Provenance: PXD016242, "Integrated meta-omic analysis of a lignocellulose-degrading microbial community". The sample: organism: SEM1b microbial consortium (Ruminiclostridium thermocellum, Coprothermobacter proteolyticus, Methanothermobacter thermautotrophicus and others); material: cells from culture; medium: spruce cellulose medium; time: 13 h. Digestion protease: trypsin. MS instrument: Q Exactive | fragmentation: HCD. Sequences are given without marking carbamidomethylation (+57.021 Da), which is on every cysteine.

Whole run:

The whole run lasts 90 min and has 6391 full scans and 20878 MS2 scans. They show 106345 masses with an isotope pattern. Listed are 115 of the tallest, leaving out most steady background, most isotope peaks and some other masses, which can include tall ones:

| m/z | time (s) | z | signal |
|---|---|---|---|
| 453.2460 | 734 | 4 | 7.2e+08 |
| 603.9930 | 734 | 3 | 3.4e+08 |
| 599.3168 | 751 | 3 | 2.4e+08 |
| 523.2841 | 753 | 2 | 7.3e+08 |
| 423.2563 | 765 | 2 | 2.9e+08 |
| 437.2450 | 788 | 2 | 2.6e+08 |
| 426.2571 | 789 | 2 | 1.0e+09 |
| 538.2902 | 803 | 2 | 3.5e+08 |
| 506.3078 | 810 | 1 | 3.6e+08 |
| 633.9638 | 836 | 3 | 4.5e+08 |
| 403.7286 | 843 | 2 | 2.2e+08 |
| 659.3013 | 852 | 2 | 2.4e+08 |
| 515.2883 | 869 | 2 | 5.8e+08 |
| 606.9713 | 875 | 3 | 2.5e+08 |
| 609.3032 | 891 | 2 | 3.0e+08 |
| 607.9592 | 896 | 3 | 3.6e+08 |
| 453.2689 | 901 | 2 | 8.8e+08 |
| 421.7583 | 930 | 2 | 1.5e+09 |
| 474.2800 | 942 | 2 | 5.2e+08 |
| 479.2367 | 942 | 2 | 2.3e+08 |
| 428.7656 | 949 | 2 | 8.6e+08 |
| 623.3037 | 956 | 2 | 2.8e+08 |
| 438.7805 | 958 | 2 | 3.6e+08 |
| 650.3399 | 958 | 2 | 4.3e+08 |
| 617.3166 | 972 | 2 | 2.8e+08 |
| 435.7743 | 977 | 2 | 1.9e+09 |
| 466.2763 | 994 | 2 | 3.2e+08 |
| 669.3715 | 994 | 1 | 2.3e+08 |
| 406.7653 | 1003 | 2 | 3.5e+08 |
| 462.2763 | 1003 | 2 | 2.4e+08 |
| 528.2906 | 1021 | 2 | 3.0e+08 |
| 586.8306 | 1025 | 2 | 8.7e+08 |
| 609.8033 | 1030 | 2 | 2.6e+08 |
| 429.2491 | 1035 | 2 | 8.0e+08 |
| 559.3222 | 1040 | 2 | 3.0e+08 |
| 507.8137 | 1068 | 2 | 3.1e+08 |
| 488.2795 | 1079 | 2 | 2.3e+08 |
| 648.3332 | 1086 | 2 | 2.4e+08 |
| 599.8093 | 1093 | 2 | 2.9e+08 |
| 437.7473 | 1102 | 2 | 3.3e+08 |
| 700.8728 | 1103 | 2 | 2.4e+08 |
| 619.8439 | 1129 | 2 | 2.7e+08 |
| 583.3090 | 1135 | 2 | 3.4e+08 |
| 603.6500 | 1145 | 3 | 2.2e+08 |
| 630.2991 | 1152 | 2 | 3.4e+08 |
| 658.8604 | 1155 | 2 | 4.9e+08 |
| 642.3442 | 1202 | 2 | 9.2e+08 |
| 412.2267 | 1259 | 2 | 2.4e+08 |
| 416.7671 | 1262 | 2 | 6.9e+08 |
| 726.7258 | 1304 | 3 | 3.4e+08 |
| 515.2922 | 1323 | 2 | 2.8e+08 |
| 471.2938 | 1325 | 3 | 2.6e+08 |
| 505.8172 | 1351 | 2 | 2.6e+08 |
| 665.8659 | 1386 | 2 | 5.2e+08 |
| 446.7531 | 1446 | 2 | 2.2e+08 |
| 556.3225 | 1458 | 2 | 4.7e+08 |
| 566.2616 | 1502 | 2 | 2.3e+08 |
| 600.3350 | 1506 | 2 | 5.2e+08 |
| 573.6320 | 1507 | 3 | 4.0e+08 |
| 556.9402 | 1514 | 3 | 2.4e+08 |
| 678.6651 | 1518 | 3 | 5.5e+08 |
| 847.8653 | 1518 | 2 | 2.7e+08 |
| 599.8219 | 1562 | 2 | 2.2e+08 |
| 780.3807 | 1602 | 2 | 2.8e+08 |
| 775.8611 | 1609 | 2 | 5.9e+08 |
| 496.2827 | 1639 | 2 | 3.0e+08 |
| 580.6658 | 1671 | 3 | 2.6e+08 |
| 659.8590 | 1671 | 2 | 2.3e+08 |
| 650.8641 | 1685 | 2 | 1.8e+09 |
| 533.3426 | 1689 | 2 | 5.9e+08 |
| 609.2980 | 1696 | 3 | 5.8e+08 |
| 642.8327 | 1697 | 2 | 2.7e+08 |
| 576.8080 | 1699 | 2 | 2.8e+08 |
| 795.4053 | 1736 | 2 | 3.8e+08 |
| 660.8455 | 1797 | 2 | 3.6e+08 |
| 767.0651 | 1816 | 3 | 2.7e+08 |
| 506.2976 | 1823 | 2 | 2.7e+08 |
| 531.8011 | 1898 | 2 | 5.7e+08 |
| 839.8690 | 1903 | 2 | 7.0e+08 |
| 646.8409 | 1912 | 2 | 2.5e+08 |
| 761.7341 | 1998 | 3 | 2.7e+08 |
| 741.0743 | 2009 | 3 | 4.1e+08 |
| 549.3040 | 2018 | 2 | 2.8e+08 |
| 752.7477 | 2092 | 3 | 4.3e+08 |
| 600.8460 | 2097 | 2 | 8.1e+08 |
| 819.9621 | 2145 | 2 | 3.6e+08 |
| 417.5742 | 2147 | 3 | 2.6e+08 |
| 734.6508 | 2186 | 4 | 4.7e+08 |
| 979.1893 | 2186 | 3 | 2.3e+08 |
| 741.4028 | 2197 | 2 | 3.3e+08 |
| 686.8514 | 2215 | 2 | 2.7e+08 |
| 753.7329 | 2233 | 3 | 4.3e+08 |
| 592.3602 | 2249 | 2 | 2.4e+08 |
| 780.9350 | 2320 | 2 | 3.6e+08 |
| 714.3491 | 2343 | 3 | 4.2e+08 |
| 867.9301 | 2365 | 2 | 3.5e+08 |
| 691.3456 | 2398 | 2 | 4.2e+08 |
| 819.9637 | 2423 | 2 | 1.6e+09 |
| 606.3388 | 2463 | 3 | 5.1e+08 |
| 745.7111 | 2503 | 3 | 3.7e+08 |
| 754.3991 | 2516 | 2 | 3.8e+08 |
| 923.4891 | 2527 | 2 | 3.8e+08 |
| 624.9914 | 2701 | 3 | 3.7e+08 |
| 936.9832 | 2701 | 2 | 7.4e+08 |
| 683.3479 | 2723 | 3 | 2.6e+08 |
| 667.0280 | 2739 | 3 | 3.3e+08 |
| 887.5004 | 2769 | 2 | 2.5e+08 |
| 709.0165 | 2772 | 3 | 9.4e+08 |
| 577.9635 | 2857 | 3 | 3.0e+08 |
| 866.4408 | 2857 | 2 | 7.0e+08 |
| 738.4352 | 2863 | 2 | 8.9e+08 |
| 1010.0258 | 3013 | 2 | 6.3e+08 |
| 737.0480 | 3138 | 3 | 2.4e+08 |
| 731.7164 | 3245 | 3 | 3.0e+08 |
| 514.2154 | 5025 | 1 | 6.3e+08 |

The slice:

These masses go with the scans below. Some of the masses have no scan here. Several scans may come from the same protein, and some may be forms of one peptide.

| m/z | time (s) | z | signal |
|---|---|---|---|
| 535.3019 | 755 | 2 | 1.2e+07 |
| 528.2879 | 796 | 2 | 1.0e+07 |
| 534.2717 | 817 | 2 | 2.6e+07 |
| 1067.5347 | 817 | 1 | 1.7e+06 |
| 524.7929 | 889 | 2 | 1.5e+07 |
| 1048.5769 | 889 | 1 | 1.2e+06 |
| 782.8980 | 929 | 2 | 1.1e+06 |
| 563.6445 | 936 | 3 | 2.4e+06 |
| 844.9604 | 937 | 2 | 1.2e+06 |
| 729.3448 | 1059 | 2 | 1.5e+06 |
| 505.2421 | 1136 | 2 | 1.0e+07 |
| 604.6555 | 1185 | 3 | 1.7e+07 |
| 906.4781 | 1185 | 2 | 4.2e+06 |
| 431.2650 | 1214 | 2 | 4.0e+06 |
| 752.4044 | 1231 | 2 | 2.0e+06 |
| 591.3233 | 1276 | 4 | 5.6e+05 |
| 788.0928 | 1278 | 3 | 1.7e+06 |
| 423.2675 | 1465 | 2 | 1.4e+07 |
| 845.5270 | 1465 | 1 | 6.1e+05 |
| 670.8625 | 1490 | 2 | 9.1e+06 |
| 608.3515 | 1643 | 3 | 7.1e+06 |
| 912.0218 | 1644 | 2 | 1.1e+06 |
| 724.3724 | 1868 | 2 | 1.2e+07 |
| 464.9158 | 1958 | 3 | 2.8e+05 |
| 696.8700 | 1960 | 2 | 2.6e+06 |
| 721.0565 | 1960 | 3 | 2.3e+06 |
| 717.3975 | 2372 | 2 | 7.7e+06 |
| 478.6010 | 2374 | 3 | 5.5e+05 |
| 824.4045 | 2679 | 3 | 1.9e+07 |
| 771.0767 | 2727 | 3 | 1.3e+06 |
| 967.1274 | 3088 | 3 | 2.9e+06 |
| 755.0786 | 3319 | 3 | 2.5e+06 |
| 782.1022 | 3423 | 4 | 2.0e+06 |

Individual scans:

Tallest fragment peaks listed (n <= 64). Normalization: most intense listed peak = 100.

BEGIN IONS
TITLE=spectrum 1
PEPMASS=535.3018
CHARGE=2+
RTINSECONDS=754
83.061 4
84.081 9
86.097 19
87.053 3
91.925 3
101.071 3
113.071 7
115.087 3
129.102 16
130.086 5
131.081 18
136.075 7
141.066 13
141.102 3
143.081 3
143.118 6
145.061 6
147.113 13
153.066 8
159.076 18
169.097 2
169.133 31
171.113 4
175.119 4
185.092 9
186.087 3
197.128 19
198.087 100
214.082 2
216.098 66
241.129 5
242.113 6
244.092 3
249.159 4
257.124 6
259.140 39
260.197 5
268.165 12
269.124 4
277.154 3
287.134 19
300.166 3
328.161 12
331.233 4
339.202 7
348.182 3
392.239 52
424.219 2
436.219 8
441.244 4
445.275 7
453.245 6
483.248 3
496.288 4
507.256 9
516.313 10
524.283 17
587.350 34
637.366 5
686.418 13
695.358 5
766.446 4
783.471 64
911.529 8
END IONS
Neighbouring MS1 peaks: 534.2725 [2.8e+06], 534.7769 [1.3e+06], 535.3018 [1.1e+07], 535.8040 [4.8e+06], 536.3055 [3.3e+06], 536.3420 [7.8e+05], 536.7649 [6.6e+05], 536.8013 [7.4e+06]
Sequence: ASGAPVAANAIK
Estimated confidence: 0.99
From: Fatty acid/phospholipid synthesis protein PlsX (plsX1, B5Y749, Coprothermobacter proteolyticus)
Explained peaks: 84.081: imm. K-NH3; 86.097: imm. L/I; 115.087: internal AA-CO; 129.102: y1-H2O; 130.086: y1-NH3; 131.081: a2; 141.066: b2-H2O; 141.102: internal AP-CO; 143.081: internal AA; 143.118: internal VA-CO; 145.061: internal SG; 147.113: y1; 159.076: b2; 169.097: internal AP; 169.133: internal PV-CO; 171.113: internal VA; 186.087: internal AN; 197.128: internal PV; 198.087: b3-H2O; 216.098: b3; 257.124: internal AAN; 259.140: a4; 260.197: y2; 268.165: internal APV; 269.124: b4-H2O; 287.134: b4; 328.161: internal AANA; 331.233: y3; 339.202: internal APVA; 392.239: y8^2; 445.275: y4; 453.245: internal PVAAN; 516.313: y5; 524.283: internal PVAANA; 587.350: y6; 686.418: y7; 766.446: y8-NH3; 783.471: y8; 911.529: y10

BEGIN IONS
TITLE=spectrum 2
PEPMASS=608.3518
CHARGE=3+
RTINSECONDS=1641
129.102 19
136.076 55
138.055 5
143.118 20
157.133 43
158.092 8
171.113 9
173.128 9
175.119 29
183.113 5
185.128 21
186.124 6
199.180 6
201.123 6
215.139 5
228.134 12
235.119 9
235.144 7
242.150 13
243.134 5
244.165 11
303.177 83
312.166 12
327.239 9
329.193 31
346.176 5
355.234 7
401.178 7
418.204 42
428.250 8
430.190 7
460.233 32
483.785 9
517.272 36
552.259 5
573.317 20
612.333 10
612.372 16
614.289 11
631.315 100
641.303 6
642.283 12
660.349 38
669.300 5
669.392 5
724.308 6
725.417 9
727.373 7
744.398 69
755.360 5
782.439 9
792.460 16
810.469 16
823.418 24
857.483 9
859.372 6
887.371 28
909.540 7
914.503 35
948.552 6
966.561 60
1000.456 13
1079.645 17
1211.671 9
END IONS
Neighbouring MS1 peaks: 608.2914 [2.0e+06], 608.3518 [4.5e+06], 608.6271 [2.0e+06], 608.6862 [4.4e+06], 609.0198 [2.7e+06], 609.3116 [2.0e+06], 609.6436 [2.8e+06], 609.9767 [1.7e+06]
Sequence: ALGIKEPTVGILNVDGAR
Estimated confidence: 0.99
From: Fatty acid/phospholipid synthesis protein PlsX (plsX1, B5Y749, Coprothermobacter proteolyticus)
Explained peaks: 143.118: internal LG-CO; 157.133: a2; 158.092: y1-NH3; 171.113: internal LG; 173.128: internal TV-CO; 175.119: y1; 183.113: internal TV-H2O; 185.128: b2; 201.123: internal TV; 228.134: internal LN; 242.150: b3; 303.177: y3; 327.239: a4; 355.234: b4; 401.178: y4-NH3; 418.204: y4; 428.250: internal GIKE; 483.785: b10^2; 517.272: y5; 612.372: b6; 614.289: y6-NH3; 631.315: y6; 727.373: y7-NH3; 744.398: y7; 782.439: y15-H2O^2; 792.460: b8-H2O; 810.469: b8; 857.483: y8; 909.540: b9; 914.503: y9; 948.552: b10-H2O; 966.561: b10; 1079.645: b11; 1211.671: y12

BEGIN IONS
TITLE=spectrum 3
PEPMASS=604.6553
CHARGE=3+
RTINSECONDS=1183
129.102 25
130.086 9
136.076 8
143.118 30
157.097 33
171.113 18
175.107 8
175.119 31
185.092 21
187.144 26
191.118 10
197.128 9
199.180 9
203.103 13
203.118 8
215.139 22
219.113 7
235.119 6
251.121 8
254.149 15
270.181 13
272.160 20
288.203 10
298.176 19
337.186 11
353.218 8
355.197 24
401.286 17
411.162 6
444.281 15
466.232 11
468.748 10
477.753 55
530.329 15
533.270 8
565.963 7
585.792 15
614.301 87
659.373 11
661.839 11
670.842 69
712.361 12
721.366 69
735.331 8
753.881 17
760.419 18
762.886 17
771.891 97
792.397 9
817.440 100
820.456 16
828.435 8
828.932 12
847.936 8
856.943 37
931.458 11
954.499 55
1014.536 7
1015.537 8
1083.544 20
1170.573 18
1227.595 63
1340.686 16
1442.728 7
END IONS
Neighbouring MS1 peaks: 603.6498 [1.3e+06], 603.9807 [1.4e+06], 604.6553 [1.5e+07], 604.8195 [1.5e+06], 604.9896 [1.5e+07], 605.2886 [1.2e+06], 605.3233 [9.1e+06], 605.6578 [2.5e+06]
Sequence: VGITTLGSEHGTEEIIR
Estimated confidence: 0.99
From: Fatty acid/phospholipid synthesis protein PlsX (plsX1, B5Y749, Coprothermobacter proteolyticus)
Explained peaks: 129.102: a2; 143.118: internal GI-CO; 157.097: b2; 171.113: internal GI; 175.107: internal TT-CO; 175.119: y1; 185.092: internal TT-H2O; 187.144: internal IT-CO; 197.128: internal IT-H2O; 203.103: internal TT; 215.139: internal IT; 254.149: internal GIT-H2O; 270.181: b3; 272.160: internal GIT; 288.203: y2; 353.218: b4-H2O; 401.286: y3; 411.162: internal GSEH; 468.748: y8-H2O^2; 477.753: y8^2; 530.329: y4; 533.270: y9-H2O^2; 585.792: y10^2; 614.301: y11^2; 659.373: y5; 661.839: y12-H2O^2; 670.842: y12^2; 712.361: y13-H2O^2; 721.366: y13^2; 753.881: b15-H2O^2; 760.419: y6; 762.886: b15^2; 771.891: y14^2; 817.440: y7; 828.435: y15^2; 828.932: y15^2 isotope; 847.936: y16-H2O^2; 856.943: y16^2; 954.499: y8; 1083.544: y9; 1170.573: y10; 1227.595: y11; 1340.686: y12

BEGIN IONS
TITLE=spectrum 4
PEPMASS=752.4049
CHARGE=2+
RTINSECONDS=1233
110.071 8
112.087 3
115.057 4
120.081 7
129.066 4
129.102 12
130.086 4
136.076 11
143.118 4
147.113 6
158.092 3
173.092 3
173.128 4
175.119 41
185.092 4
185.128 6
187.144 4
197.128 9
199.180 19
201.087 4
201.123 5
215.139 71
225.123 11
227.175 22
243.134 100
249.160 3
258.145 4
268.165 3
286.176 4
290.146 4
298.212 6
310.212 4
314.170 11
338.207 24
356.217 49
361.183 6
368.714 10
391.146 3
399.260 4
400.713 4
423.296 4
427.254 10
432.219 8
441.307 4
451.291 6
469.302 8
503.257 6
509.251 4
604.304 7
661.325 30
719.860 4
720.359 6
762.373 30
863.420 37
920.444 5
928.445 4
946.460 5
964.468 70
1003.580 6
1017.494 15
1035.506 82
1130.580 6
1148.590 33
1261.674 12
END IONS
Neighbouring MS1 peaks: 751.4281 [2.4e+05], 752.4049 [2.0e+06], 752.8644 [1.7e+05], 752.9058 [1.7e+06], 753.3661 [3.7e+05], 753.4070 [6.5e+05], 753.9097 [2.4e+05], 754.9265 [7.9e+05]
Sequence: EILLATTTGTAAADR
Estimated confidence: 0.99
From: Fatty acid/phospholipid synthesis protein PlsX (plsX1, B5Y749, Coprothermobacter proteolyticus)
Explained peaks: 112.087: imm. R-NH3; 158.092: y1-NH3; 173.092: internal AT; 175.119: y1; 185.128: internal LA; 199.180: internal IL-CO; 215.139: a2; 225.123: b2-H2O; 227.175: internal IL; 243.134: b2; 268.165: internal LAT-H2O; 286.176: internal LAT; 290.146: y2; 298.212: internal LLA; 338.207: b3-H2O; 356.217: b3; 361.183: y3; 399.260: internal LLAT; 432.219: y4; 441.307: a4; 451.291: b4-H2O; 469.302: b4; 503.257: y5; 509.251: y11-H2O^2; 604.304: y6; 661.325: y7; 762.373: y8; 863.420: y9; 946.460: y10-H2O; 964.468: y10; 1017.494: y11-H2O; 1035.506: y11; 1130.580: y12-H2O; 1148.590: y12; 1261.674: y13

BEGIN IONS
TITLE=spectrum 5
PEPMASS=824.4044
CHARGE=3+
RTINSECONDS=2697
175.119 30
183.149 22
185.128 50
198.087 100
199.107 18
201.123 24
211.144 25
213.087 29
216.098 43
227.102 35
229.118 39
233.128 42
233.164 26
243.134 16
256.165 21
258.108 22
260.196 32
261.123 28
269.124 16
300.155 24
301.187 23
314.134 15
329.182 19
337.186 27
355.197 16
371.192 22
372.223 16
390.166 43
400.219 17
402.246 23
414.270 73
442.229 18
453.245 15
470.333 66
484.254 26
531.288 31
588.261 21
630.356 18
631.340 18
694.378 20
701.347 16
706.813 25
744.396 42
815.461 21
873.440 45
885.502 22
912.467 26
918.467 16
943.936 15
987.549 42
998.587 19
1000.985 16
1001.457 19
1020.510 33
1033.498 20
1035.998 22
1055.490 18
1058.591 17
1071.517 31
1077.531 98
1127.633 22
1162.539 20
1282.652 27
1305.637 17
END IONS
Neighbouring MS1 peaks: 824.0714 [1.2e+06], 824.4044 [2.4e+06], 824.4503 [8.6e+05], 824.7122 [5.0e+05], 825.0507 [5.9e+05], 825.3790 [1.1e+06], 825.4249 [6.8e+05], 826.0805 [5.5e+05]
Sequence: not identified
Several fragments fit a peptide of similar m/z: VKPELTDELAADLGFENVENLR (3+), giving 175.119: y1; 402.246: y3; 531.288: y4; 630.356: y5; 744.396: y6; 873.440: y7; 912.467: b8; 1020.510: y8; 1077.531: y9; 1282.652: b12; 1305.637: y11

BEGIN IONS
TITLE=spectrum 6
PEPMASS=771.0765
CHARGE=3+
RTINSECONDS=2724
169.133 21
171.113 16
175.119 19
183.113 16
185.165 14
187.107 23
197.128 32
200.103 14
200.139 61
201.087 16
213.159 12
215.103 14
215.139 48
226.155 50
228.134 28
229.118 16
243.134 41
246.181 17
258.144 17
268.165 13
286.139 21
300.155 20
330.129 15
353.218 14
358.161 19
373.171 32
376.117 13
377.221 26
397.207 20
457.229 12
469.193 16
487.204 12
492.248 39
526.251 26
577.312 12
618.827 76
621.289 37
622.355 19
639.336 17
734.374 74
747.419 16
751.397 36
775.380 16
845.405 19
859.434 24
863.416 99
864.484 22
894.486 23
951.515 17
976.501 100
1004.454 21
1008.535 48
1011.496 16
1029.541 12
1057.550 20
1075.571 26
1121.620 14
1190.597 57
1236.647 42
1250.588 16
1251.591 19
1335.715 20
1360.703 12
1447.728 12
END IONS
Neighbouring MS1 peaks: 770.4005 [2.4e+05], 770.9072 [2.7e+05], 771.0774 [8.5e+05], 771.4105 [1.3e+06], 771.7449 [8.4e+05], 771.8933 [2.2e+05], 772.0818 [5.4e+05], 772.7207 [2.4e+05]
Sequence: PKPVAEEISGIDVLELEDMVK
Estimated confidence: 0.99
From: Fatty acid/phospholipid synthesis protein PlsX (plsX1, B5Y749, Coprothermobacter proteolyticus)
Explained peaks: 169.133: internal PV-CO; 171.113: internal VA; 185.165: internal VL-CO; 187.107: internal DV-CO; 197.128: internal PV; 201.087: internal AE; 213.159: internal VL; 215.103: internal DV; 215.139: internal EI-CO; 226.155: b2; 229.118: internal ID; 243.134: internal EI; 246.181: y2; 258.144: internal ISG; 268.165: internal PVA; 286.139: internal GID; 300.155: internal VAE; 330.129: internal AEE; 358.161: internal LED; 373.171: internal SGID; 376.117: internal EDM; 377.221: y3; 397.207: internal PVAE; 457.229: internal DVLE; 487.204: internal ELED; 492.248: y4; 526.251: internal PVAEE; 618.827: b12^2; 621.289: y5; 622.355: b6; 639.336: internal PVAEEI; 734.374: y6; 751.397: b7; 845.405: y7-H2O; 863.416: y7; 864.484: b8; 951.515: b9; 976.501: y8; 1008.535: b10; 1057.550: y9-H2O; 1075.571: y9; 1121.620: b11; 1190.597: y10; 1236.647: b12; 1335.715: b13; 1360.703: y12; 1447.728: y13

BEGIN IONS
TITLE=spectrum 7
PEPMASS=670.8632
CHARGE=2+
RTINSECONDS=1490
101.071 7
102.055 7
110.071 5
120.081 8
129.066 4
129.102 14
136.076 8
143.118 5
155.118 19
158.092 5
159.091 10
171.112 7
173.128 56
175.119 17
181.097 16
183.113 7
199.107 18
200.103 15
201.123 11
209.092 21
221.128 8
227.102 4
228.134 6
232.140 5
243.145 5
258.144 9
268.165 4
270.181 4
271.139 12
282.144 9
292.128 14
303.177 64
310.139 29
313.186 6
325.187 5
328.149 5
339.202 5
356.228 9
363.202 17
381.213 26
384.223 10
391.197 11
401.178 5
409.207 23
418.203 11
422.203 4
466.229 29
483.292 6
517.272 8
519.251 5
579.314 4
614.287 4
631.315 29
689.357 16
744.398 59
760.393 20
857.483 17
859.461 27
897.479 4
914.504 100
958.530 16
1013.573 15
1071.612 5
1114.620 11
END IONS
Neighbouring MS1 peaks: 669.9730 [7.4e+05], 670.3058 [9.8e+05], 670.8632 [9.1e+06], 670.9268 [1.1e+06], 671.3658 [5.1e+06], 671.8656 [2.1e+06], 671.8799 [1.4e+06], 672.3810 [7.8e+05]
Compared with scan 2, the neutral mass is about 482.32 Da lighter. Shared peaks include that scan's y1, y3, y4, y5, y6, y7, y8 and y9. Moved by the same mass: scan 2's b8 to 328.149 (b3 here).
Sequence: EPTVGILNVDGAR
Estimated confidence: 0.99
From: Fatty acid/phospholipid synthesis protein PlsX (plsX1, B5Y749, Coprothermobacter proteolyticus)
Explained peaks: 101.071: internal GA-CO; 102.055: a1; 129.066: internal GA; 143.118: internal GI-CO; 158.092: y1-NH3; 171.112: internal GI; 173.128: internal TV-CO; 175.119: y1; 183.113: internal TV-H2O; 199.107: a2; 201.123: internal TV; 209.092: b2-H2O; 227.102: b2; 228.134: internal LN; 258.144: internal TVG; 270.181: internal VGI; 303.177: y3; 310.139: b3-H2O; 328.149: b3; 401.178: y4-NH3; 409.207: b4-H2O; 418.203: y4; 466.229: b5-H2O; 517.272: y5; 579.314: b6-H2O; 614.287: y6-NH3; 631.315: y6; 744.398: y7; 857.483: y8; 897.479: y9-NH3; 914.504: y9; 1013.573: y10; 1114.620: y11

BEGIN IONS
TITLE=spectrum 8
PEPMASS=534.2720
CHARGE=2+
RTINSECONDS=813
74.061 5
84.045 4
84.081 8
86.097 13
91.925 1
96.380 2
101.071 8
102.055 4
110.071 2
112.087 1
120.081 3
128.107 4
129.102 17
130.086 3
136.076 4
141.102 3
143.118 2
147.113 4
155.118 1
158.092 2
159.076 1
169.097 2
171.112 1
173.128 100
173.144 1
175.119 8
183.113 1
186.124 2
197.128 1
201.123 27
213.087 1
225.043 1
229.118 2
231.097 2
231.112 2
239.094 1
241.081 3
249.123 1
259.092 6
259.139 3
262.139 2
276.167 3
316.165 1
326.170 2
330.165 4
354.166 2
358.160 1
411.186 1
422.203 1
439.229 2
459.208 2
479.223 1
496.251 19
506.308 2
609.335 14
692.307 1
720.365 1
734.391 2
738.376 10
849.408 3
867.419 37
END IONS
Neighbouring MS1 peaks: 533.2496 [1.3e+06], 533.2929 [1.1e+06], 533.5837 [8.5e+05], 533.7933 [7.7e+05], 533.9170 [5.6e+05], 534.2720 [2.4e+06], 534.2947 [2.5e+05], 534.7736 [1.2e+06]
Sequence: TVEEIGYTR
Estimated confidence: 0.99
From: S-adenosylmethionine synthase (metK, A0A1H2QWW9, Tepidimicrobium xylanilyticum)
Explained peaks: 74.061: a1; 84.045: imm. E-H2O; 86.097: imm. L/I; 102.055: imm. E; 112.087: imm. R-NH3; 136.076: imm. Y; 143.118: internal IG-CO; 158.092: y1-NH3; 171.112: internal IG; 173.128: a2; 175.119: y1; 183.113: b2-H2O; 201.123: b2; 229.118: internal VE; 231.097: internal EE-CO; 241.081: internal EE-H2O; 259.092: internal EE; 259.139: y2-NH3; 276.167: y2; 330.165: b3; 358.160: internal VEE; 422.203: y3-NH3; 439.229: y3; 459.208: b4; 479.223: y4-NH3; 496.251: y4; 609.335: y5; 720.365: y6-H2O; 738.376: y6; 849.408: y7-H2O; 867.419: y7

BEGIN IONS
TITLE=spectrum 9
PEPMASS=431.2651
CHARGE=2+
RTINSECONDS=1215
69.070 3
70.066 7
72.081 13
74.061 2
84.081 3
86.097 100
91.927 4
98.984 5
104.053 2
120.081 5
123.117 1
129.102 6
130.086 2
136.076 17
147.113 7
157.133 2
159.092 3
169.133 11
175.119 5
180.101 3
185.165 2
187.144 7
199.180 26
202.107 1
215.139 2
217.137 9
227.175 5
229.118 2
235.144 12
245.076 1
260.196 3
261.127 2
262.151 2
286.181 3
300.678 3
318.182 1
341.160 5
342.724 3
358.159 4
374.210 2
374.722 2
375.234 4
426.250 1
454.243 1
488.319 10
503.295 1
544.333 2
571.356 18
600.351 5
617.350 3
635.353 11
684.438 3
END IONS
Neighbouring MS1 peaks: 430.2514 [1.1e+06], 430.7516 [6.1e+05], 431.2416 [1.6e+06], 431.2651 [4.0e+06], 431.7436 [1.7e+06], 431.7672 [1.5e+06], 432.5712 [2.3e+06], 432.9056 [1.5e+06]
Sequence: IIM[+15.9949]ILSR
Estimated confidence: 0.99
From: Fatty acid/phospholipid synthesis protein PlsX (plsX1, B5Y749, Coprothermobacter proteolyticus)
Explained peaks: 86.097: imm. L/I; 104.053: imm. M; 175.119: y1; 199.180: a2; 227.175: b2; 261.127: internal IM[+15.9949]; 262.151: y2; 286.181: y5-CH4SO^2; 318.182: y5^2; 342.724: y6-CH4SO^2; 374.210: b3; 374.722: y6^2; 375.234: y3; 488.319: y4; 571.356: y5-CH4SO; 635.353: y5; 684.438: y6-CH4SO

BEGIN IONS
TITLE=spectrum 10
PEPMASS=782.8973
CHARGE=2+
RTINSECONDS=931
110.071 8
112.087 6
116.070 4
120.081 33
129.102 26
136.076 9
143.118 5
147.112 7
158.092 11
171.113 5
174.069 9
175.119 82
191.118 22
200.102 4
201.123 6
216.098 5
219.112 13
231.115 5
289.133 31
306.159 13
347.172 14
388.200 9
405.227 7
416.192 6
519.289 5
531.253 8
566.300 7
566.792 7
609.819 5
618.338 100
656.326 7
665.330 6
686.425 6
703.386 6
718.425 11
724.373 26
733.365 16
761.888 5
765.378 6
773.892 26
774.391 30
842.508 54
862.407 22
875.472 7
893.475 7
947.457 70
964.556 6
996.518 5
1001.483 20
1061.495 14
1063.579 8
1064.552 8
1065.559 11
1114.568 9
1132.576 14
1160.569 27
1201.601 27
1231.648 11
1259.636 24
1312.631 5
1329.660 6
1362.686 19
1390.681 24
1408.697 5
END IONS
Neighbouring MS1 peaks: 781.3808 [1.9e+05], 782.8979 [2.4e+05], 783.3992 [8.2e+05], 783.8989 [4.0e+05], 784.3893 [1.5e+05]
Sequence: FAQSLREDGGVVMR
Estimated confidence: 0.99
From: Fatty acid/phospholipid synthesis protein PlsX (plsX1, B5Y749, Coprothermobacter proteolyticus)
Explained peaks: 112.087: imm. R-NH3; 120.081: imm. F; 158.092: y1-NH3; 175.119: y1; 191.118: a2; 200.102: internal AQ; 201.123: internal SL; 216.098: internal QS; 219.112: b2; 231.115: internal VM; 289.133: y2-NH3; 306.159: y2; 347.172: b3; 388.200: y3-NH3; 405.227: y3; 416.192: b4-H2O; 531.253: b10^2; 566.300: y10^2; 609.819: y11^2; 618.338: y6; 665.330: y12-NH3^2; 703.386: b6; 733.365: y7; 773.892: p-H2O^2; 774.391: p-NH3^2; 862.407: y8; 947.457: b8; 1001.483: y9-NH3; 1061.495: b10; 1114.568: y10-NH3; 1132.576: a11; 1160.569: b11; 1201.601: y11-NH3; 1231.648: a12; 1259.636: b12; 1329.660: y12-NH3; 1362.686: a13; 1390.681: b13

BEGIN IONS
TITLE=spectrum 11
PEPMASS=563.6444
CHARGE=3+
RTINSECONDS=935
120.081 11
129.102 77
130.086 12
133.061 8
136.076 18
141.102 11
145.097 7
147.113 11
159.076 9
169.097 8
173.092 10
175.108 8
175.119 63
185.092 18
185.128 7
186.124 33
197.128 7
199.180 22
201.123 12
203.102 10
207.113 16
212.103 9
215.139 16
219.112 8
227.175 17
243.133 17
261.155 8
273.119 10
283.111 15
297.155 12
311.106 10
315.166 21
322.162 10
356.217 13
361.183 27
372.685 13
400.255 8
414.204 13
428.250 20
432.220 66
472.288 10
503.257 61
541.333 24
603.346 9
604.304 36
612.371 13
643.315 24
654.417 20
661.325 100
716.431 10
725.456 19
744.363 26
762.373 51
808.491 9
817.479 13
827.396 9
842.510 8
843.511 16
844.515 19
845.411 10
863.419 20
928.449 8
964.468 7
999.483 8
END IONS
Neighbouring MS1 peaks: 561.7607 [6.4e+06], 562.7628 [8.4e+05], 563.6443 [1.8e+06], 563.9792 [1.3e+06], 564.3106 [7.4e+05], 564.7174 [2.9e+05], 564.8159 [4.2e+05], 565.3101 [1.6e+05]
Relative to scan 4, this peptide measures about 185.12 Da heavier. Recurring here: scan 4's y3, y4, y5, y6, y7, y8, y9 and y10. Shifted by that mass: that scan's b2 to 428.250 (b4 here), b3 to 541.333 (b5 here), b4 to 654.417 (b6 here).
Sequence: GKEILLATTTGTAAADR
Estimated confidence: 0.99
From: Fatty acid/phospholipid synthesis protein PlsX (plsX1, B5Y749, Coprothermobacter proteolyticus)
Explained peaks: 145.097: internal AT-CO; 159.076: internal TG; 169.097: b2-NH3; 173.092: internal AT; 175.108: internal TT-CO; 175.119: y1; 185.092: internal TT-H2O; 185.128: internal LA; 186.124: b2; 199.180: internal IL-CO; 203.102: internal TT; 215.139: internal EI-CO; 227.175: internal IL; 243.133: internal EI; 273.119: y2-NH3; 297.155: b3-H2O; 315.166: b3; 322.162: y7-H2O^2; 356.217: internal EIL; 361.183: y3; 372.685: y8-H2O^2; 400.255: a4; 428.250: b4; 432.220: y4; 503.257: y5; 541.333: b5; 604.304: y6; 643.315: y7-H2O; 654.417: b6; 661.325: y7; 725.456: b7; 744.363: y8-H2O; 762.373: y8; 808.491: b8-H2O; 845.411: y9-H2O; 863.419: y9; 964.468: y10

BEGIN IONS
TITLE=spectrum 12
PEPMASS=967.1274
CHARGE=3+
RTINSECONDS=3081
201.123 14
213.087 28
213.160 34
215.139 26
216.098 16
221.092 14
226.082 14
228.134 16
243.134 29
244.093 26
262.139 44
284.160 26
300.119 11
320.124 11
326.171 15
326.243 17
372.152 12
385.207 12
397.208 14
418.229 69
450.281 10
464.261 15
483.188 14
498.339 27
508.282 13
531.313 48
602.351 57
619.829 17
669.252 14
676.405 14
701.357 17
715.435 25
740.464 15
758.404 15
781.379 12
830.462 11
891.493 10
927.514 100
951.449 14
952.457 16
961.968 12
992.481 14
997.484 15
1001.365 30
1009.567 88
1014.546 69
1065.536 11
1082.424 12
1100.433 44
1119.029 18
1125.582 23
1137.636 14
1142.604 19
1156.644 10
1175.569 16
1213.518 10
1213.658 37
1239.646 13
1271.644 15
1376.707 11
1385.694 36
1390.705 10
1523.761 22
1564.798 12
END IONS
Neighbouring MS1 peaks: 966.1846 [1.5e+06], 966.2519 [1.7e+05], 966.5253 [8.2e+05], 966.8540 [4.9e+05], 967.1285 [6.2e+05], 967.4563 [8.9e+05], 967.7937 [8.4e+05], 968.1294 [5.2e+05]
Sequence: YGFDADTCAVLTSINEQSPDIALGVN[+0.9840]K
Estimated confidence: 0.99
From: S-adenosylmethionine synthase (metK, A0A1H2QWW9, Tepidimicrobium xylanilyticum)
Explained peaks: 201.123: internal SI; 213.087: internal PD; 213.160: internal VL; 215.139: internal LT; 216.098: internal QS; 221.092: b2; 226.082: internal NE-H2O; 228.134: internal IN; 244.093: internal NE; 262.139: y2; 300.119: internal SPD; 320.124: internal GFD; 326.171: internal PDI; 372.152: internal NEQ; 385.207: internal LGVN[+0.9840]; 397.208: internal PDIA; 418.229: y4; 464.261: y9^2; 483.188: b4; 531.313: y5; 602.351: y6; 669.252: b6; 715.435: y7; 830.462: y8; 927.514: y9; 1001.365: b9; 1014.546: y10; 1065.536: y20^2; 1082.424: b10-H2O; 1100.433: b10; 1125.582: y11-NH3; 1142.604: y11; 1213.518: b11; 1271.644: y12; 1385.694: y13

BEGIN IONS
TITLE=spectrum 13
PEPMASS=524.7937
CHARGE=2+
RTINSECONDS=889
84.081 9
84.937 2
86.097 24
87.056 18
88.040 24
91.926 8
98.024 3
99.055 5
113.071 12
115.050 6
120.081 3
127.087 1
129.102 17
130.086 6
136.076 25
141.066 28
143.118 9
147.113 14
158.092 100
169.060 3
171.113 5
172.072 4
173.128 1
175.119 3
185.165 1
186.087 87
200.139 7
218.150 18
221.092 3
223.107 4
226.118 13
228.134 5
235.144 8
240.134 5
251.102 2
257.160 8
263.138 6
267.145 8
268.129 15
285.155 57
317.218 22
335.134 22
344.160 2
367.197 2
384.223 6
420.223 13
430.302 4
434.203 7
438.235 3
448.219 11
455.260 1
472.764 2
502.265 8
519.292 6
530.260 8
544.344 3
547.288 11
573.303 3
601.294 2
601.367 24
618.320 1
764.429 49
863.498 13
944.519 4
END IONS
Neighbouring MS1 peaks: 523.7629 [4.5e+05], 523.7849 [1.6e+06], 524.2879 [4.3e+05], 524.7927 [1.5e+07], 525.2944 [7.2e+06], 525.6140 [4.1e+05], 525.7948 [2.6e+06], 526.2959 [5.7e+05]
Sequence: NAVYGNIVAK
Estimated confidence: 0.99
From: Fatty acid/phospholipid synthesis protein PlsX (plsX1, B5Y749, Coprothermobacter proteolyticus)
Explained peaks: 84.081: imm. K-NH3; 86.097: imm. L/I; 87.056: a1; 129.102: y1-H2O; 130.086: y1-NH3; 136.076: imm. Y; 143.118: internal AV-CO; 147.113: y1; 158.092: a2; 169.060: b2-NH3; 171.113: internal AV; 172.072: internal GN; 186.087: b2; 200.139: y2-H2O; 218.150: y2; 221.092: internal YG; 228.134: internal NI; 235.144: internal VY-CO; 257.160: a3; 263.138: internal VY; 267.145: b3-H2O; 268.129: b3-NH3; 285.155: b3; 317.218: y3; 335.134: internal YGN; 384.223: internal GNIV; 420.223: a4; 430.302: y4; 434.203: internal VYGN; 448.219: b4; 544.344: y5; 601.367: y6; 764.429: y7; 863.498: y8

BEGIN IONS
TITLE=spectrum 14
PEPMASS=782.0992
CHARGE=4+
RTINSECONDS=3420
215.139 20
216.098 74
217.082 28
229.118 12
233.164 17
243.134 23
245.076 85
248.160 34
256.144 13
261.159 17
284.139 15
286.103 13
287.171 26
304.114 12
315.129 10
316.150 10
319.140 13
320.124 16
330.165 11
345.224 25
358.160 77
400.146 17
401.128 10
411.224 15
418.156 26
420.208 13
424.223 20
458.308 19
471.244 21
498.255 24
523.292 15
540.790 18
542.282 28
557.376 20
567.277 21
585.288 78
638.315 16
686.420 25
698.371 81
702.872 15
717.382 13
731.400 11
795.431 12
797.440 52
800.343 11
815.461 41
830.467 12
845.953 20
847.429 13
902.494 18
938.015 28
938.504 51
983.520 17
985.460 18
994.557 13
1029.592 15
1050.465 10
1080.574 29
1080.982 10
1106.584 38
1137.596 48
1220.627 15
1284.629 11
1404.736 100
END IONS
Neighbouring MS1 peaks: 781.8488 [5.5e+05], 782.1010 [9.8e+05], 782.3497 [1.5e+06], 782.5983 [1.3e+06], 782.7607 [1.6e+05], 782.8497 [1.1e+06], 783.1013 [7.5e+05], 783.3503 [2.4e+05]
Sequence: no reliable match

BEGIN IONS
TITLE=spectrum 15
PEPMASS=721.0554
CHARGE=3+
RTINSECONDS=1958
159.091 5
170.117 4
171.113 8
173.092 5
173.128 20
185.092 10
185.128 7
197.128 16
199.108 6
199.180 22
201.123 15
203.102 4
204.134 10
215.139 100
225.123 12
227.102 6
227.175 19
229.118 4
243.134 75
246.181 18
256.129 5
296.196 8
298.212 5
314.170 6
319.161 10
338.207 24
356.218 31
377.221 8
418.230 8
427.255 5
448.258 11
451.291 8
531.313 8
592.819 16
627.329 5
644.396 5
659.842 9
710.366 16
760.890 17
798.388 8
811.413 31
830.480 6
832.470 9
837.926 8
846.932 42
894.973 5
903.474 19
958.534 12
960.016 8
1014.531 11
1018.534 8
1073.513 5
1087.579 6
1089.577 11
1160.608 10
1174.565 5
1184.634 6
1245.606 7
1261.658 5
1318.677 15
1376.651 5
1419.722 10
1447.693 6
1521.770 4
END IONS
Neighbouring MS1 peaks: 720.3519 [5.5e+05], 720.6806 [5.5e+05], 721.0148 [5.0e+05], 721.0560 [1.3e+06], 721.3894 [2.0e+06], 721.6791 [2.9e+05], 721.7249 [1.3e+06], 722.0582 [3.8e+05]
Relative to scan 4, the neutral mass is about 657.35 Da heavier. Shared peaks include scan 4's b2 and b3. Shifted by that mass: that scan's y1 to 832.470 (y7 here), y3 to 1018.534 (y9 here), y4 to 1089.577 (y10 here), y5 to 1160.608 (y11 here), y6 to 1261.658 (y12 here).
Sequence: EILLATTTGTAAADRVEAMVK
Estimated confidence: 0.99
From: Fatty acid/phospholipid synthesis protein PlsX (plsX1, B5Y749, Coprothermobacter proteolyticus)
Explained peaks: 173.092: internal AT; 185.092: internal TT-H2O; 185.128: internal LA; 199.180: internal IL-CO; 201.123: internal VE-CO; 203.102: internal TT; 215.139: a2; 225.123: b2-H2O; 227.175: internal IL; 229.118: internal VE; 243.134: b2; 246.181: y2; 298.212: internal LLA; 338.207: b3-H2O; 356.218: b3; 377.221: y3; 448.258: y4; 451.291: b4-H2O; 659.842: y13^2; 710.366: y14^2; 760.890: y15^2; 811.413: y16^2; 832.470: y7; 837.926: y17-H2O^2; 846.932: y17^2; 903.474: y18^2; 960.016: y19^2; 1018.534: y9; 1089.577: y10; 1160.608: y11; 1261.658: y12; 1318.677: y13; 1419.722: y14

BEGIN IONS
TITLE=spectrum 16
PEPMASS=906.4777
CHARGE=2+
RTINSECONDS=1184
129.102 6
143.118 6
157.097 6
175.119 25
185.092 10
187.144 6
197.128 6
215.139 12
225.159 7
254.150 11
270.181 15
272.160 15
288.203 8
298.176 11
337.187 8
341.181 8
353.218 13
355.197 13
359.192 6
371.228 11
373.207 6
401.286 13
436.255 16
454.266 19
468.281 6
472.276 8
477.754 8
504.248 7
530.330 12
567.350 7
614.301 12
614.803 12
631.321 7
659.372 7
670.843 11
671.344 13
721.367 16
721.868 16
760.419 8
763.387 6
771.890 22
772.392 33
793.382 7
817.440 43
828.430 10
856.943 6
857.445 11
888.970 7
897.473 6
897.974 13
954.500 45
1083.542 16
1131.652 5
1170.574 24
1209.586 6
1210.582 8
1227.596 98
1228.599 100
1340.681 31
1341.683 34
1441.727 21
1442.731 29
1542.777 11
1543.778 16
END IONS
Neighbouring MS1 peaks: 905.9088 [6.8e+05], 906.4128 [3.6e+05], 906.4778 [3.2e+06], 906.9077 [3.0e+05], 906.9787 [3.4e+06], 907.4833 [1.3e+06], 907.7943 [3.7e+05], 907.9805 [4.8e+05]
The same neutral mass as scan 3, in a different charge state and at about the same time. The peaks in common include scan 3's y11, y11^2, y12, y12^2, y13^2, y14^2, y15^2 and y16^2.
Sequence: VGITTLGSEHGTEEIIR
Estimated confidence: 0.99
From: Fatty acid/phospholipid synthesis protein PlsX (plsX1, B5Y749, Coprothermobacter proteolyticus)
Explained peaks: 129.102: a2; 157.097: b2; 175.119: y1; 187.144: internal IT-CO; 197.128: internal IT-H2O; 215.139: internal IT; 254.150: internal GIT-H2O; 270.181: b3; 272.160: internal GIT; 288.203: y2; 353.218: b4-H2O; 359.192: internal TLGS; 371.228: b4; 373.207: internal GITT; 401.286: y3; 454.266: b5-H2O; 472.276: b5; 477.754: y8^2; 530.330: y4; 567.350: b6-H2O; 614.301: y11^2; 614.803: y11^2 isotope; 659.372: y5; 670.843: y12^2; 671.344: y12^2 isotope; 721.367: y13^2; 721.868: y13^2 isotope; 760.419: y6; 771.890: y14^2; 772.392: y14^2 isotope; 817.440: y7; 828.430: y15^2; 856.943: y16^2; 857.445: y16^2 isotope; 897.473: p-H2O^2; 897.974: p-H2O^2 isotope; 954.500: y8; 1083.542: y9; 1170.574: y10; 1209.586: y11-H2O; 1210.582: y11-H2O isotope; 1227.596: y11; 1228.599: y11 isotope; 1340.681: y12; 1341.683: y12 isotope; 1441.727: y13; 1442.731: y13 isotope; 1542.777: y14; 1543.778: y14 isotope

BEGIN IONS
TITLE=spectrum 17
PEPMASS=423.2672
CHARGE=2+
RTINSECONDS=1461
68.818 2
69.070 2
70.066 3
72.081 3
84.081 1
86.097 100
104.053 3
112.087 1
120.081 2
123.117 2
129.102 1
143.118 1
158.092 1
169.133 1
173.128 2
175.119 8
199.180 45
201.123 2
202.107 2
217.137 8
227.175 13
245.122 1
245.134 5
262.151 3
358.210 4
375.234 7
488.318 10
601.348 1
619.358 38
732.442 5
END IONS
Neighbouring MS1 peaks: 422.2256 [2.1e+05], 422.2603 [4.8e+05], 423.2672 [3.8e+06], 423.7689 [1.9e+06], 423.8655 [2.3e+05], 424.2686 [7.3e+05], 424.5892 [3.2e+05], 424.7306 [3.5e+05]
Relative to scan 9, this peptide measures about 16.00 Da lighter. The peaks in common include scan 9's b2, y1, y2, y3 and y4. Shifted by that mass: scan 9's y5 to 619.358.
Sequence: IIMILSR
Estimated confidence: 0.99
From: Fatty acid/phospholipid synthesis protein PlsX (plsX1, B5Y749, Coprothermobacter proteolyticus)
Explained peaks: 86.097: imm. L/I; 104.053: imm. M; 112.087: imm. R-NH3; 158.092: y1-NH3; 173.128: internal LS-CO; 175.119: y1; 199.180: a2; 201.123: internal LS; 217.137: internal IM-CO; 227.175: b2; 245.122: y2-NH3; 245.134: internal IM; 262.151: y2; 375.234: y3; 488.318: y4; 601.348: y5-H2O; 619.358: y5; 732.442: y6

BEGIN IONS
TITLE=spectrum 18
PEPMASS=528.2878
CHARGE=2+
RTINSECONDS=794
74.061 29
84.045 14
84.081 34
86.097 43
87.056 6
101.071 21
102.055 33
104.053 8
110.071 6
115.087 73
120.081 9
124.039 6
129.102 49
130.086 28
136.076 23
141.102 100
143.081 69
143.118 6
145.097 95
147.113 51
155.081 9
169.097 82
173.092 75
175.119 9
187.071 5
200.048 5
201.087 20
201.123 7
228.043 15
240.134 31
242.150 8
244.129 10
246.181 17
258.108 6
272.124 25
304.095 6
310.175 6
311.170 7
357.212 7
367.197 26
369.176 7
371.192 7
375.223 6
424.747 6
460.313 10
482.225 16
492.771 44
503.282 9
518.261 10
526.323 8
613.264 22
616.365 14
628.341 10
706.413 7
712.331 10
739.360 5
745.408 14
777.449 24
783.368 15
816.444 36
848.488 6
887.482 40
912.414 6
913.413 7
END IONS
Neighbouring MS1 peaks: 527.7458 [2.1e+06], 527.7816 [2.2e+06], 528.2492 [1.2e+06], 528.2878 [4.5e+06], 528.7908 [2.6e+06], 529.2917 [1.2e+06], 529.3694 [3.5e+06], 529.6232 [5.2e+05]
Sequence: APAAELQEVK
Estimated confidence: 0.99
From: Fatty acid/phospholipid synthesis protein PlsX (plsX1, B5Y749, Coprothermobacter proteolyticus)
Explained peaks: 84.045: imm. E-H2O; 84.081: imm. K-NH3; 86.097: imm. L/I; 101.071: imm. Q; 102.055: imm. E; 129.102: y1-H2O; 130.086: y1-NH3; 141.102: a2; 147.113: y1; 169.097: b2; 240.134: b3; 246.181: y2; 311.170: b4; 357.212: y3-H2O; 369.176: internal PAAE; 371.192: internal ELQ; 375.223: y3; 492.771: y9^2; 503.282: y4; 616.365: y5; 745.408: y6; 816.444: y7; 887.482: y8
Probably mixed in: AAEAVMDGYK (2+), giving 143.081: b2; 272.124: b3; 310.175: y2; 367.197: y3; 482.225: y4; 613.264: y5; 712.331: y6; 783.368: y7; 912.414: y8

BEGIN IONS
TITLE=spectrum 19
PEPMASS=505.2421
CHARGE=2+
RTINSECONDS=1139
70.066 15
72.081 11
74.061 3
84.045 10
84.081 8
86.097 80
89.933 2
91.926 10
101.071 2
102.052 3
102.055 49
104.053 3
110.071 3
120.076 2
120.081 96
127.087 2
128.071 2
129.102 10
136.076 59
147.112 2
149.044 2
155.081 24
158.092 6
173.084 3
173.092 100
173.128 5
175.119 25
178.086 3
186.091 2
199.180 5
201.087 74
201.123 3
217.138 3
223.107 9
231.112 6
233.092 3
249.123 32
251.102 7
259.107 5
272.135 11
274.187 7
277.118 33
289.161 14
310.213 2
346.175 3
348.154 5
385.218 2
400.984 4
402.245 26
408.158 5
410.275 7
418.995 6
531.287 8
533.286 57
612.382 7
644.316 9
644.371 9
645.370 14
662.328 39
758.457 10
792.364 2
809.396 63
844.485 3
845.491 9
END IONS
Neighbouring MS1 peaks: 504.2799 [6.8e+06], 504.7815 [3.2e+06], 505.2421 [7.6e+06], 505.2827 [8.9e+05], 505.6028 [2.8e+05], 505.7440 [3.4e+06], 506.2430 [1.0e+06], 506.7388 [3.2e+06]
Sequence: AEFEMLNR
Estimated confidence: 0.99
From: Fatty acid/phospholipid synthesis protein PlsX (plsX1, B5Y749, Coprothermobacter proteolyticus)
Explained peaks: 84.045: imm. E-H2O; 86.097: imm. L/I; 102.055: imm. E; 104.053: imm. M; 120.081: imm. F; 158.092: y1-NH3; 173.092: a2; 175.119: y1; 201.087: b2; 249.123: internal EF-CO; 259.107: internal EF-H2O; 272.135: y2-NH3; 277.118: internal EF; 289.161: y2; 348.154: b3; 385.218: y3-NH3; 402.245: y3; 408.158: internal FEM; 533.286: y4; 644.316: y5-H2O; 662.328: y5; 792.364: y6-NH3; 809.396: y6

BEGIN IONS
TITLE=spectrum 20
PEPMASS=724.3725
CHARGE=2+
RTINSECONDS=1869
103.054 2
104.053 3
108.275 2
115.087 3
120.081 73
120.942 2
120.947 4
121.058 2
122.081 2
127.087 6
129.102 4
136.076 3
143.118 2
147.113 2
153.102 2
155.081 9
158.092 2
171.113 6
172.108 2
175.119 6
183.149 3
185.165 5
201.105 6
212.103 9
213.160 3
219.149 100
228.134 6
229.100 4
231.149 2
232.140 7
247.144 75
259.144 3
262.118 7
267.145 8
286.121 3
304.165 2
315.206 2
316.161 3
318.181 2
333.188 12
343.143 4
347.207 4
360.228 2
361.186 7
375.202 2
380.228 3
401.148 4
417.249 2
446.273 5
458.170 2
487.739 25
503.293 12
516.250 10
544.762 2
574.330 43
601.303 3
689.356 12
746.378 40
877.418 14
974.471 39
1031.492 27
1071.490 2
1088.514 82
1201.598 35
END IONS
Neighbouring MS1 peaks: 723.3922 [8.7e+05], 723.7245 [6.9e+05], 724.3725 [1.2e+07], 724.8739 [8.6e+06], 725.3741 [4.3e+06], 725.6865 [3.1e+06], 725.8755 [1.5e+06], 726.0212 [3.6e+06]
Sequence: FVIGGPMGDAGLTGR
Estimated confidence: 0.99
From: S-adenosylmethionine synthase (metK, A0A1H2QWW9, Tepidimicrobium xylanilyticum)
Explained peaks: 104.053: imm. M; 120.081: imm. F; 127.087: internal GP-CO; 143.118: internal IG-CO; 155.081: internal GP; 158.092: y1-NH3; 171.113: internal IG; 175.119: y1; 185.165: internal VI-CO; 201.105: internal PM-CO; 212.103: internal GGP; 213.160: internal VI; 219.149: a2; 228.134: internal IGG; 229.100: internal PM; 232.140: y2; 247.144: b2; 286.121: internal GPM; 316.161: y3-NH3; 333.188: y3; 343.143: internal GGPM; 360.228: b3; 401.148: internal PMGD; 417.249: b4; 446.273: y4; 487.739: y10^2; 503.293: y5; 516.250: y11^2; 544.762: y12^2; 574.330: y6; 601.303: y13^2; 689.356: y7; 746.378: y8; 877.418: y9; 974.471: y10; 1031.492: y11; 1071.490: y12-NH3; 1088.514: y12; 1201.598: y13

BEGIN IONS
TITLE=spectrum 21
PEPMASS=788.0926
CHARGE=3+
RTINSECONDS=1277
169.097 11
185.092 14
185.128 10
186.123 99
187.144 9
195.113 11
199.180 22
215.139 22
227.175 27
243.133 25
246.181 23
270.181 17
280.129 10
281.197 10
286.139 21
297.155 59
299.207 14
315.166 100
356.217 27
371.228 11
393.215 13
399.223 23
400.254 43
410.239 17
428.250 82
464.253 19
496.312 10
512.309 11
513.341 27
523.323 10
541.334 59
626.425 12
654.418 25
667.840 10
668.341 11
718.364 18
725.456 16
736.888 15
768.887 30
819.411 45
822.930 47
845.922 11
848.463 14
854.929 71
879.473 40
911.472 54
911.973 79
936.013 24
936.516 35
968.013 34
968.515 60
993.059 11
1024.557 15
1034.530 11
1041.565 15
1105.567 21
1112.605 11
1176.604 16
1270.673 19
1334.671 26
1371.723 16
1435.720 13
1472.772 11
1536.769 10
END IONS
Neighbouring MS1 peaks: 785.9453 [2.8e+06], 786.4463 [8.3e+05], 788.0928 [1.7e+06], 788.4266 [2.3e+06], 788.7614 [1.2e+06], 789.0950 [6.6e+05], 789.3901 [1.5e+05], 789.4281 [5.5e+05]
Compared with scan 11, the neutral mass is about 673.34 Da heavier. Shared peaks include that scan's b2, b3, b4, b5, b6 and b7. Moved by the same mass: that scan's y1 to 848.463 (y7 here), y3 to 1034.530 (y9 here), y4 to 1105.567 (y10 here), y5 to 1176.604 (y11 here), y7 to 1334.671 (y13 here).
Sequence: GKEILLATTTGTAAADRVEAM[+15.9949]VK
Estimated confidence: 0.99
From: Fatty acid/phospholipid synthesis protein PlsX (plsX1, B5Y749, Coprothermobacter proteolyticus)
Explained peaks: 169.097: b2-NH3; 185.128: internal LA; 186.123: b2; 199.180: internal IL-CO; 215.139: internal EI-CO; 227.175: internal IL; 243.133: internal EI; 246.181: y2; 297.155: y5^2; 315.166: b3; 356.217: internal EIL; 371.228: internal KEI; 393.215: y3; 400.254: a4; 410.239: b4-H2O; 428.250: b4; 464.253: y4; 513.341: a5; 523.323: b5-H2O; 541.334: b5; 626.425: a6; 654.418: b6; 667.840: y13^2; 668.341: y13^2 isotope; 718.364: y14^2; 725.456: b7; 736.888: y15-CH4SO^2; 768.887: y15^2; 819.411: y16^2; 822.930: y17-CH4SO^2; 845.922: y17-H2O^2; 848.463: y7; 854.929: y17^2; 879.473: y18-CH4SO^2; 911.472: y18^2; 911.973: y18^2 isotope; 936.013: y19-CH4SO^2; 936.516: y19-CH4SO^2 isotope; 968.013: y19^2; 968.515: y19^2 isotope; 1024.557: y20^2; 1034.530: y9; 1041.565: y10-CH4SO; 1105.567: y10; 1112.605: y11-CH4SO; 1176.604: y11; 1270.673: y13-CH4SO; 1334.671: y13; 1371.723: y14-CH4SO; 1435.720: y14; 1472.772: y15-CH4SO; 1536.769: y15

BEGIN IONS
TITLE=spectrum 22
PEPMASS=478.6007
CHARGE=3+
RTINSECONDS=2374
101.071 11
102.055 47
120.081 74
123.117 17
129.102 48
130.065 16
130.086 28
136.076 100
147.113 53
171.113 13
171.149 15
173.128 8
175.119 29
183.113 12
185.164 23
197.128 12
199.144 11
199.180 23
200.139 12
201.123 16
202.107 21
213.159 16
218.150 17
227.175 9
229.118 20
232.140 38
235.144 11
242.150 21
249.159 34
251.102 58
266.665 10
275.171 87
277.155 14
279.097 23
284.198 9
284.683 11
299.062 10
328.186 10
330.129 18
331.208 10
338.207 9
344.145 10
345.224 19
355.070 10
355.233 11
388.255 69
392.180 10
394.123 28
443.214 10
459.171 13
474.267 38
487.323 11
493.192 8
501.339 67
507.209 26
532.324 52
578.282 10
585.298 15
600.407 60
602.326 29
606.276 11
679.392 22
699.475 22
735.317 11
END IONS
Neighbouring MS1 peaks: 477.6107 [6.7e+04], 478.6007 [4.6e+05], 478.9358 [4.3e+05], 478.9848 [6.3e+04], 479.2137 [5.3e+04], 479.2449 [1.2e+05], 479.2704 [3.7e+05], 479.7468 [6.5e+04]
Sequence: LYDDVEVVLIGAK
Estimated confidence: 0.99
From: Fatty acid/phospholipid synthesis protein PlsX (plsX1, B5Y749, Coprothermobacter proteolyticus)
Explained peaks: 102.055: imm. E; 129.102: y1-H2O; 130.086: y1-NH3; 136.076: imm. Y; 147.113: y1; 200.139: y2-H2O; 201.123: y2-NH3; 218.150: y2; 242.150: internal IGA; 249.159: a2; 275.171: y3; 277.155: b2; 284.198: internal LIG; 328.186: internal VEV; 330.129: internal DDV; 344.145: internal DVE; 355.233: internal LIGA; 388.255: y4; 392.180: b3; 394.123: internal YDD; 443.214: internal DVEV; 459.171: internal DDVE; 493.192: internal YDDV; 501.339: y5; 507.209: b4; 578.282: a5; 600.407: y6; 606.276: b5; 699.475: y7; 735.317: b6

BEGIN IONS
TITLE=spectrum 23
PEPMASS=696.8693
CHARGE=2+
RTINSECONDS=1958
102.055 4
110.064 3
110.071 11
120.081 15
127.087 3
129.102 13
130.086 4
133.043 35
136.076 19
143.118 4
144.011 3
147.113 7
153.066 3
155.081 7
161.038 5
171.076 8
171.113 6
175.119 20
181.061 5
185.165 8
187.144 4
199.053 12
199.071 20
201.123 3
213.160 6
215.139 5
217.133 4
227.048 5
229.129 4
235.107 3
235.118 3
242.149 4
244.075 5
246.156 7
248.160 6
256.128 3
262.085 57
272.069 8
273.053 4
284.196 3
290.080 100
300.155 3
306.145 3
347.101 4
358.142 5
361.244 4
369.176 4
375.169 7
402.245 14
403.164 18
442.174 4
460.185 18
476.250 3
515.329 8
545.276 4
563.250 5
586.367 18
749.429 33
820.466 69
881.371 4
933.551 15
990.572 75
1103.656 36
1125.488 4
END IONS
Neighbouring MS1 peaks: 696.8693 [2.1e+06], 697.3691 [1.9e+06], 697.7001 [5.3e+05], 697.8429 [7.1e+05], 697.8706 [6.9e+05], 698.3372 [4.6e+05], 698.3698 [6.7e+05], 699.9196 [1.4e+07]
Sequence: CEIGIAYAIGVAR
Estimated confidence: 0.99
From: S-adenosylmethionine synthase (metK, A0A1H2QWW9, Tepidimicrobium xylanilyticum)
Explained peaks: 102.055: imm. E; 133.043: a1; 136.076: imm. Y; 143.118: internal IG-CO; 171.113: internal IG; 175.119: y1; 229.129: y2-NH3; 235.107: internal AY; 242.149: internal GIA; 246.156: y2; 262.085: a2; 272.069: b2-H2O; 284.196: internal IGI; 290.080: b2; 300.155: internal EIG; 306.145: internal AYA; 375.169: a3; 402.245: y4; 403.164: b3; 442.174: b4-H2O; 460.185: b4; 515.329: y5; 586.367: y6; 749.429: y7; 820.466: y8; 933.551: y9; 990.572: y10; 1103.656: y11

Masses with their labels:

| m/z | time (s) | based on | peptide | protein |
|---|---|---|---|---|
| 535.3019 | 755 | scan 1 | ASGAPVAANAIK | plsX1 |
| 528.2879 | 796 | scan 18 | APAAELQEVK | plsX1 |
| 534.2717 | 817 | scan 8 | TVEEIGYTR | metK |
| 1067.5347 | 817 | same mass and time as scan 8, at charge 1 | TVEEIGYTR | metK |
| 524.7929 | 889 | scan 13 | NAVYGNIVAK | plsX1 |
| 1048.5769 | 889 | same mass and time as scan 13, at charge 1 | NAVYGNIVAK | plsX1 |
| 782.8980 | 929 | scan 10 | FAQSLREDGGVVMR | plsX1 |
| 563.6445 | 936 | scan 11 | GKEILLATTTGTAAADR | plsX1 |
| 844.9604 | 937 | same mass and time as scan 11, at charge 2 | GKEILLATTTGTAAADR | plsX1 |
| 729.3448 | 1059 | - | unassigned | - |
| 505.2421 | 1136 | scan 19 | AEFEMLNR | plsX1 |
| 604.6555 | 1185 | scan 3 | VGITTLGSEHGTEEIIR | plsX1 |
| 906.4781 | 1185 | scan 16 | VGITTLGSEHGTEEIIR | plsX1 |
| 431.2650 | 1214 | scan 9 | IIM[+15.9949]ILSR | plsX1 |
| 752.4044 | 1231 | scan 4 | EILLATTTGTAAADR | plsX1 |
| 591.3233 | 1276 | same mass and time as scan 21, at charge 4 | GKEILLATTTGTAAADRVEAM[+15.9949]VK | plsX1 |
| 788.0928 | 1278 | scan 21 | GKEILLATTTGTAAADRVEAM[+15.9949]VK | plsX1 |
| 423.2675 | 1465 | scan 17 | IIMILSR | plsX1 |
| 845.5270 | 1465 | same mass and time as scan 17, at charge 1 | IIMILSR | plsX1 |
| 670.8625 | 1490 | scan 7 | EPTVGILNVDGAR | plsX1 |
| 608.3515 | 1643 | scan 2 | ALGIKEPTVGILNVDGAR | plsX1 |
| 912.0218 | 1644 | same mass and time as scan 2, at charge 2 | ALGIKEPTVGILNVDGAR | plsX1 |
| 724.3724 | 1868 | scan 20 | FVIGGPMGDAGLTGR | metK |
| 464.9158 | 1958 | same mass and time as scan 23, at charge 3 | CEIGIAYAIGVAR | metK |
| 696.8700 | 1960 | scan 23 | CEIGIAYAIGVAR | metK |
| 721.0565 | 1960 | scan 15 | EILLATTTGTAAADRVEAMVK | plsX1 |
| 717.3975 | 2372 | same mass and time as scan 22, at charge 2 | LYDDVEVVLIGAK | plsX1 |
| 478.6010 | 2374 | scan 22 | LYDDVEVVLIGAK | plsX1 |
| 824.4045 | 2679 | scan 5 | unassigned | - |
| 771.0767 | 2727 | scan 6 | PKPVAEEISGIDVLELEDMVK | plsX1 |
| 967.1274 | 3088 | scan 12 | YGFDADTCAVLTSINEQSPDIALGVN[+0.9840]K | metK |
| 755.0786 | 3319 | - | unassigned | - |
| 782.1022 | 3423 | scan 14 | unassigned | - |

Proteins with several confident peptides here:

- Scans 1, 2, 3, 4, 6, 7, 9, 10, 11, 13, 15, 16, 17, 18, 19, 21 and 22: 15 peptides of Fatty acid/phospholipid synthesis protein PlsX (plsX1, B5Y749, Coprothermobacter proteolyticus). These scans cover residues 28-44, 52-64, 119-169, 187-200, 253-271, 287-294, 307-316 and 320-340 of its 379 residues.
- Scans 8, 12, 20 and 23: 4 peptides of S-adenosylmethionine synthase (metK, A0A1H2QWW9, Tepidimicrobium xylanilyticum). These scans cover residues 72-80, 83-109, 240-254 and 304-316 of its 395 residues.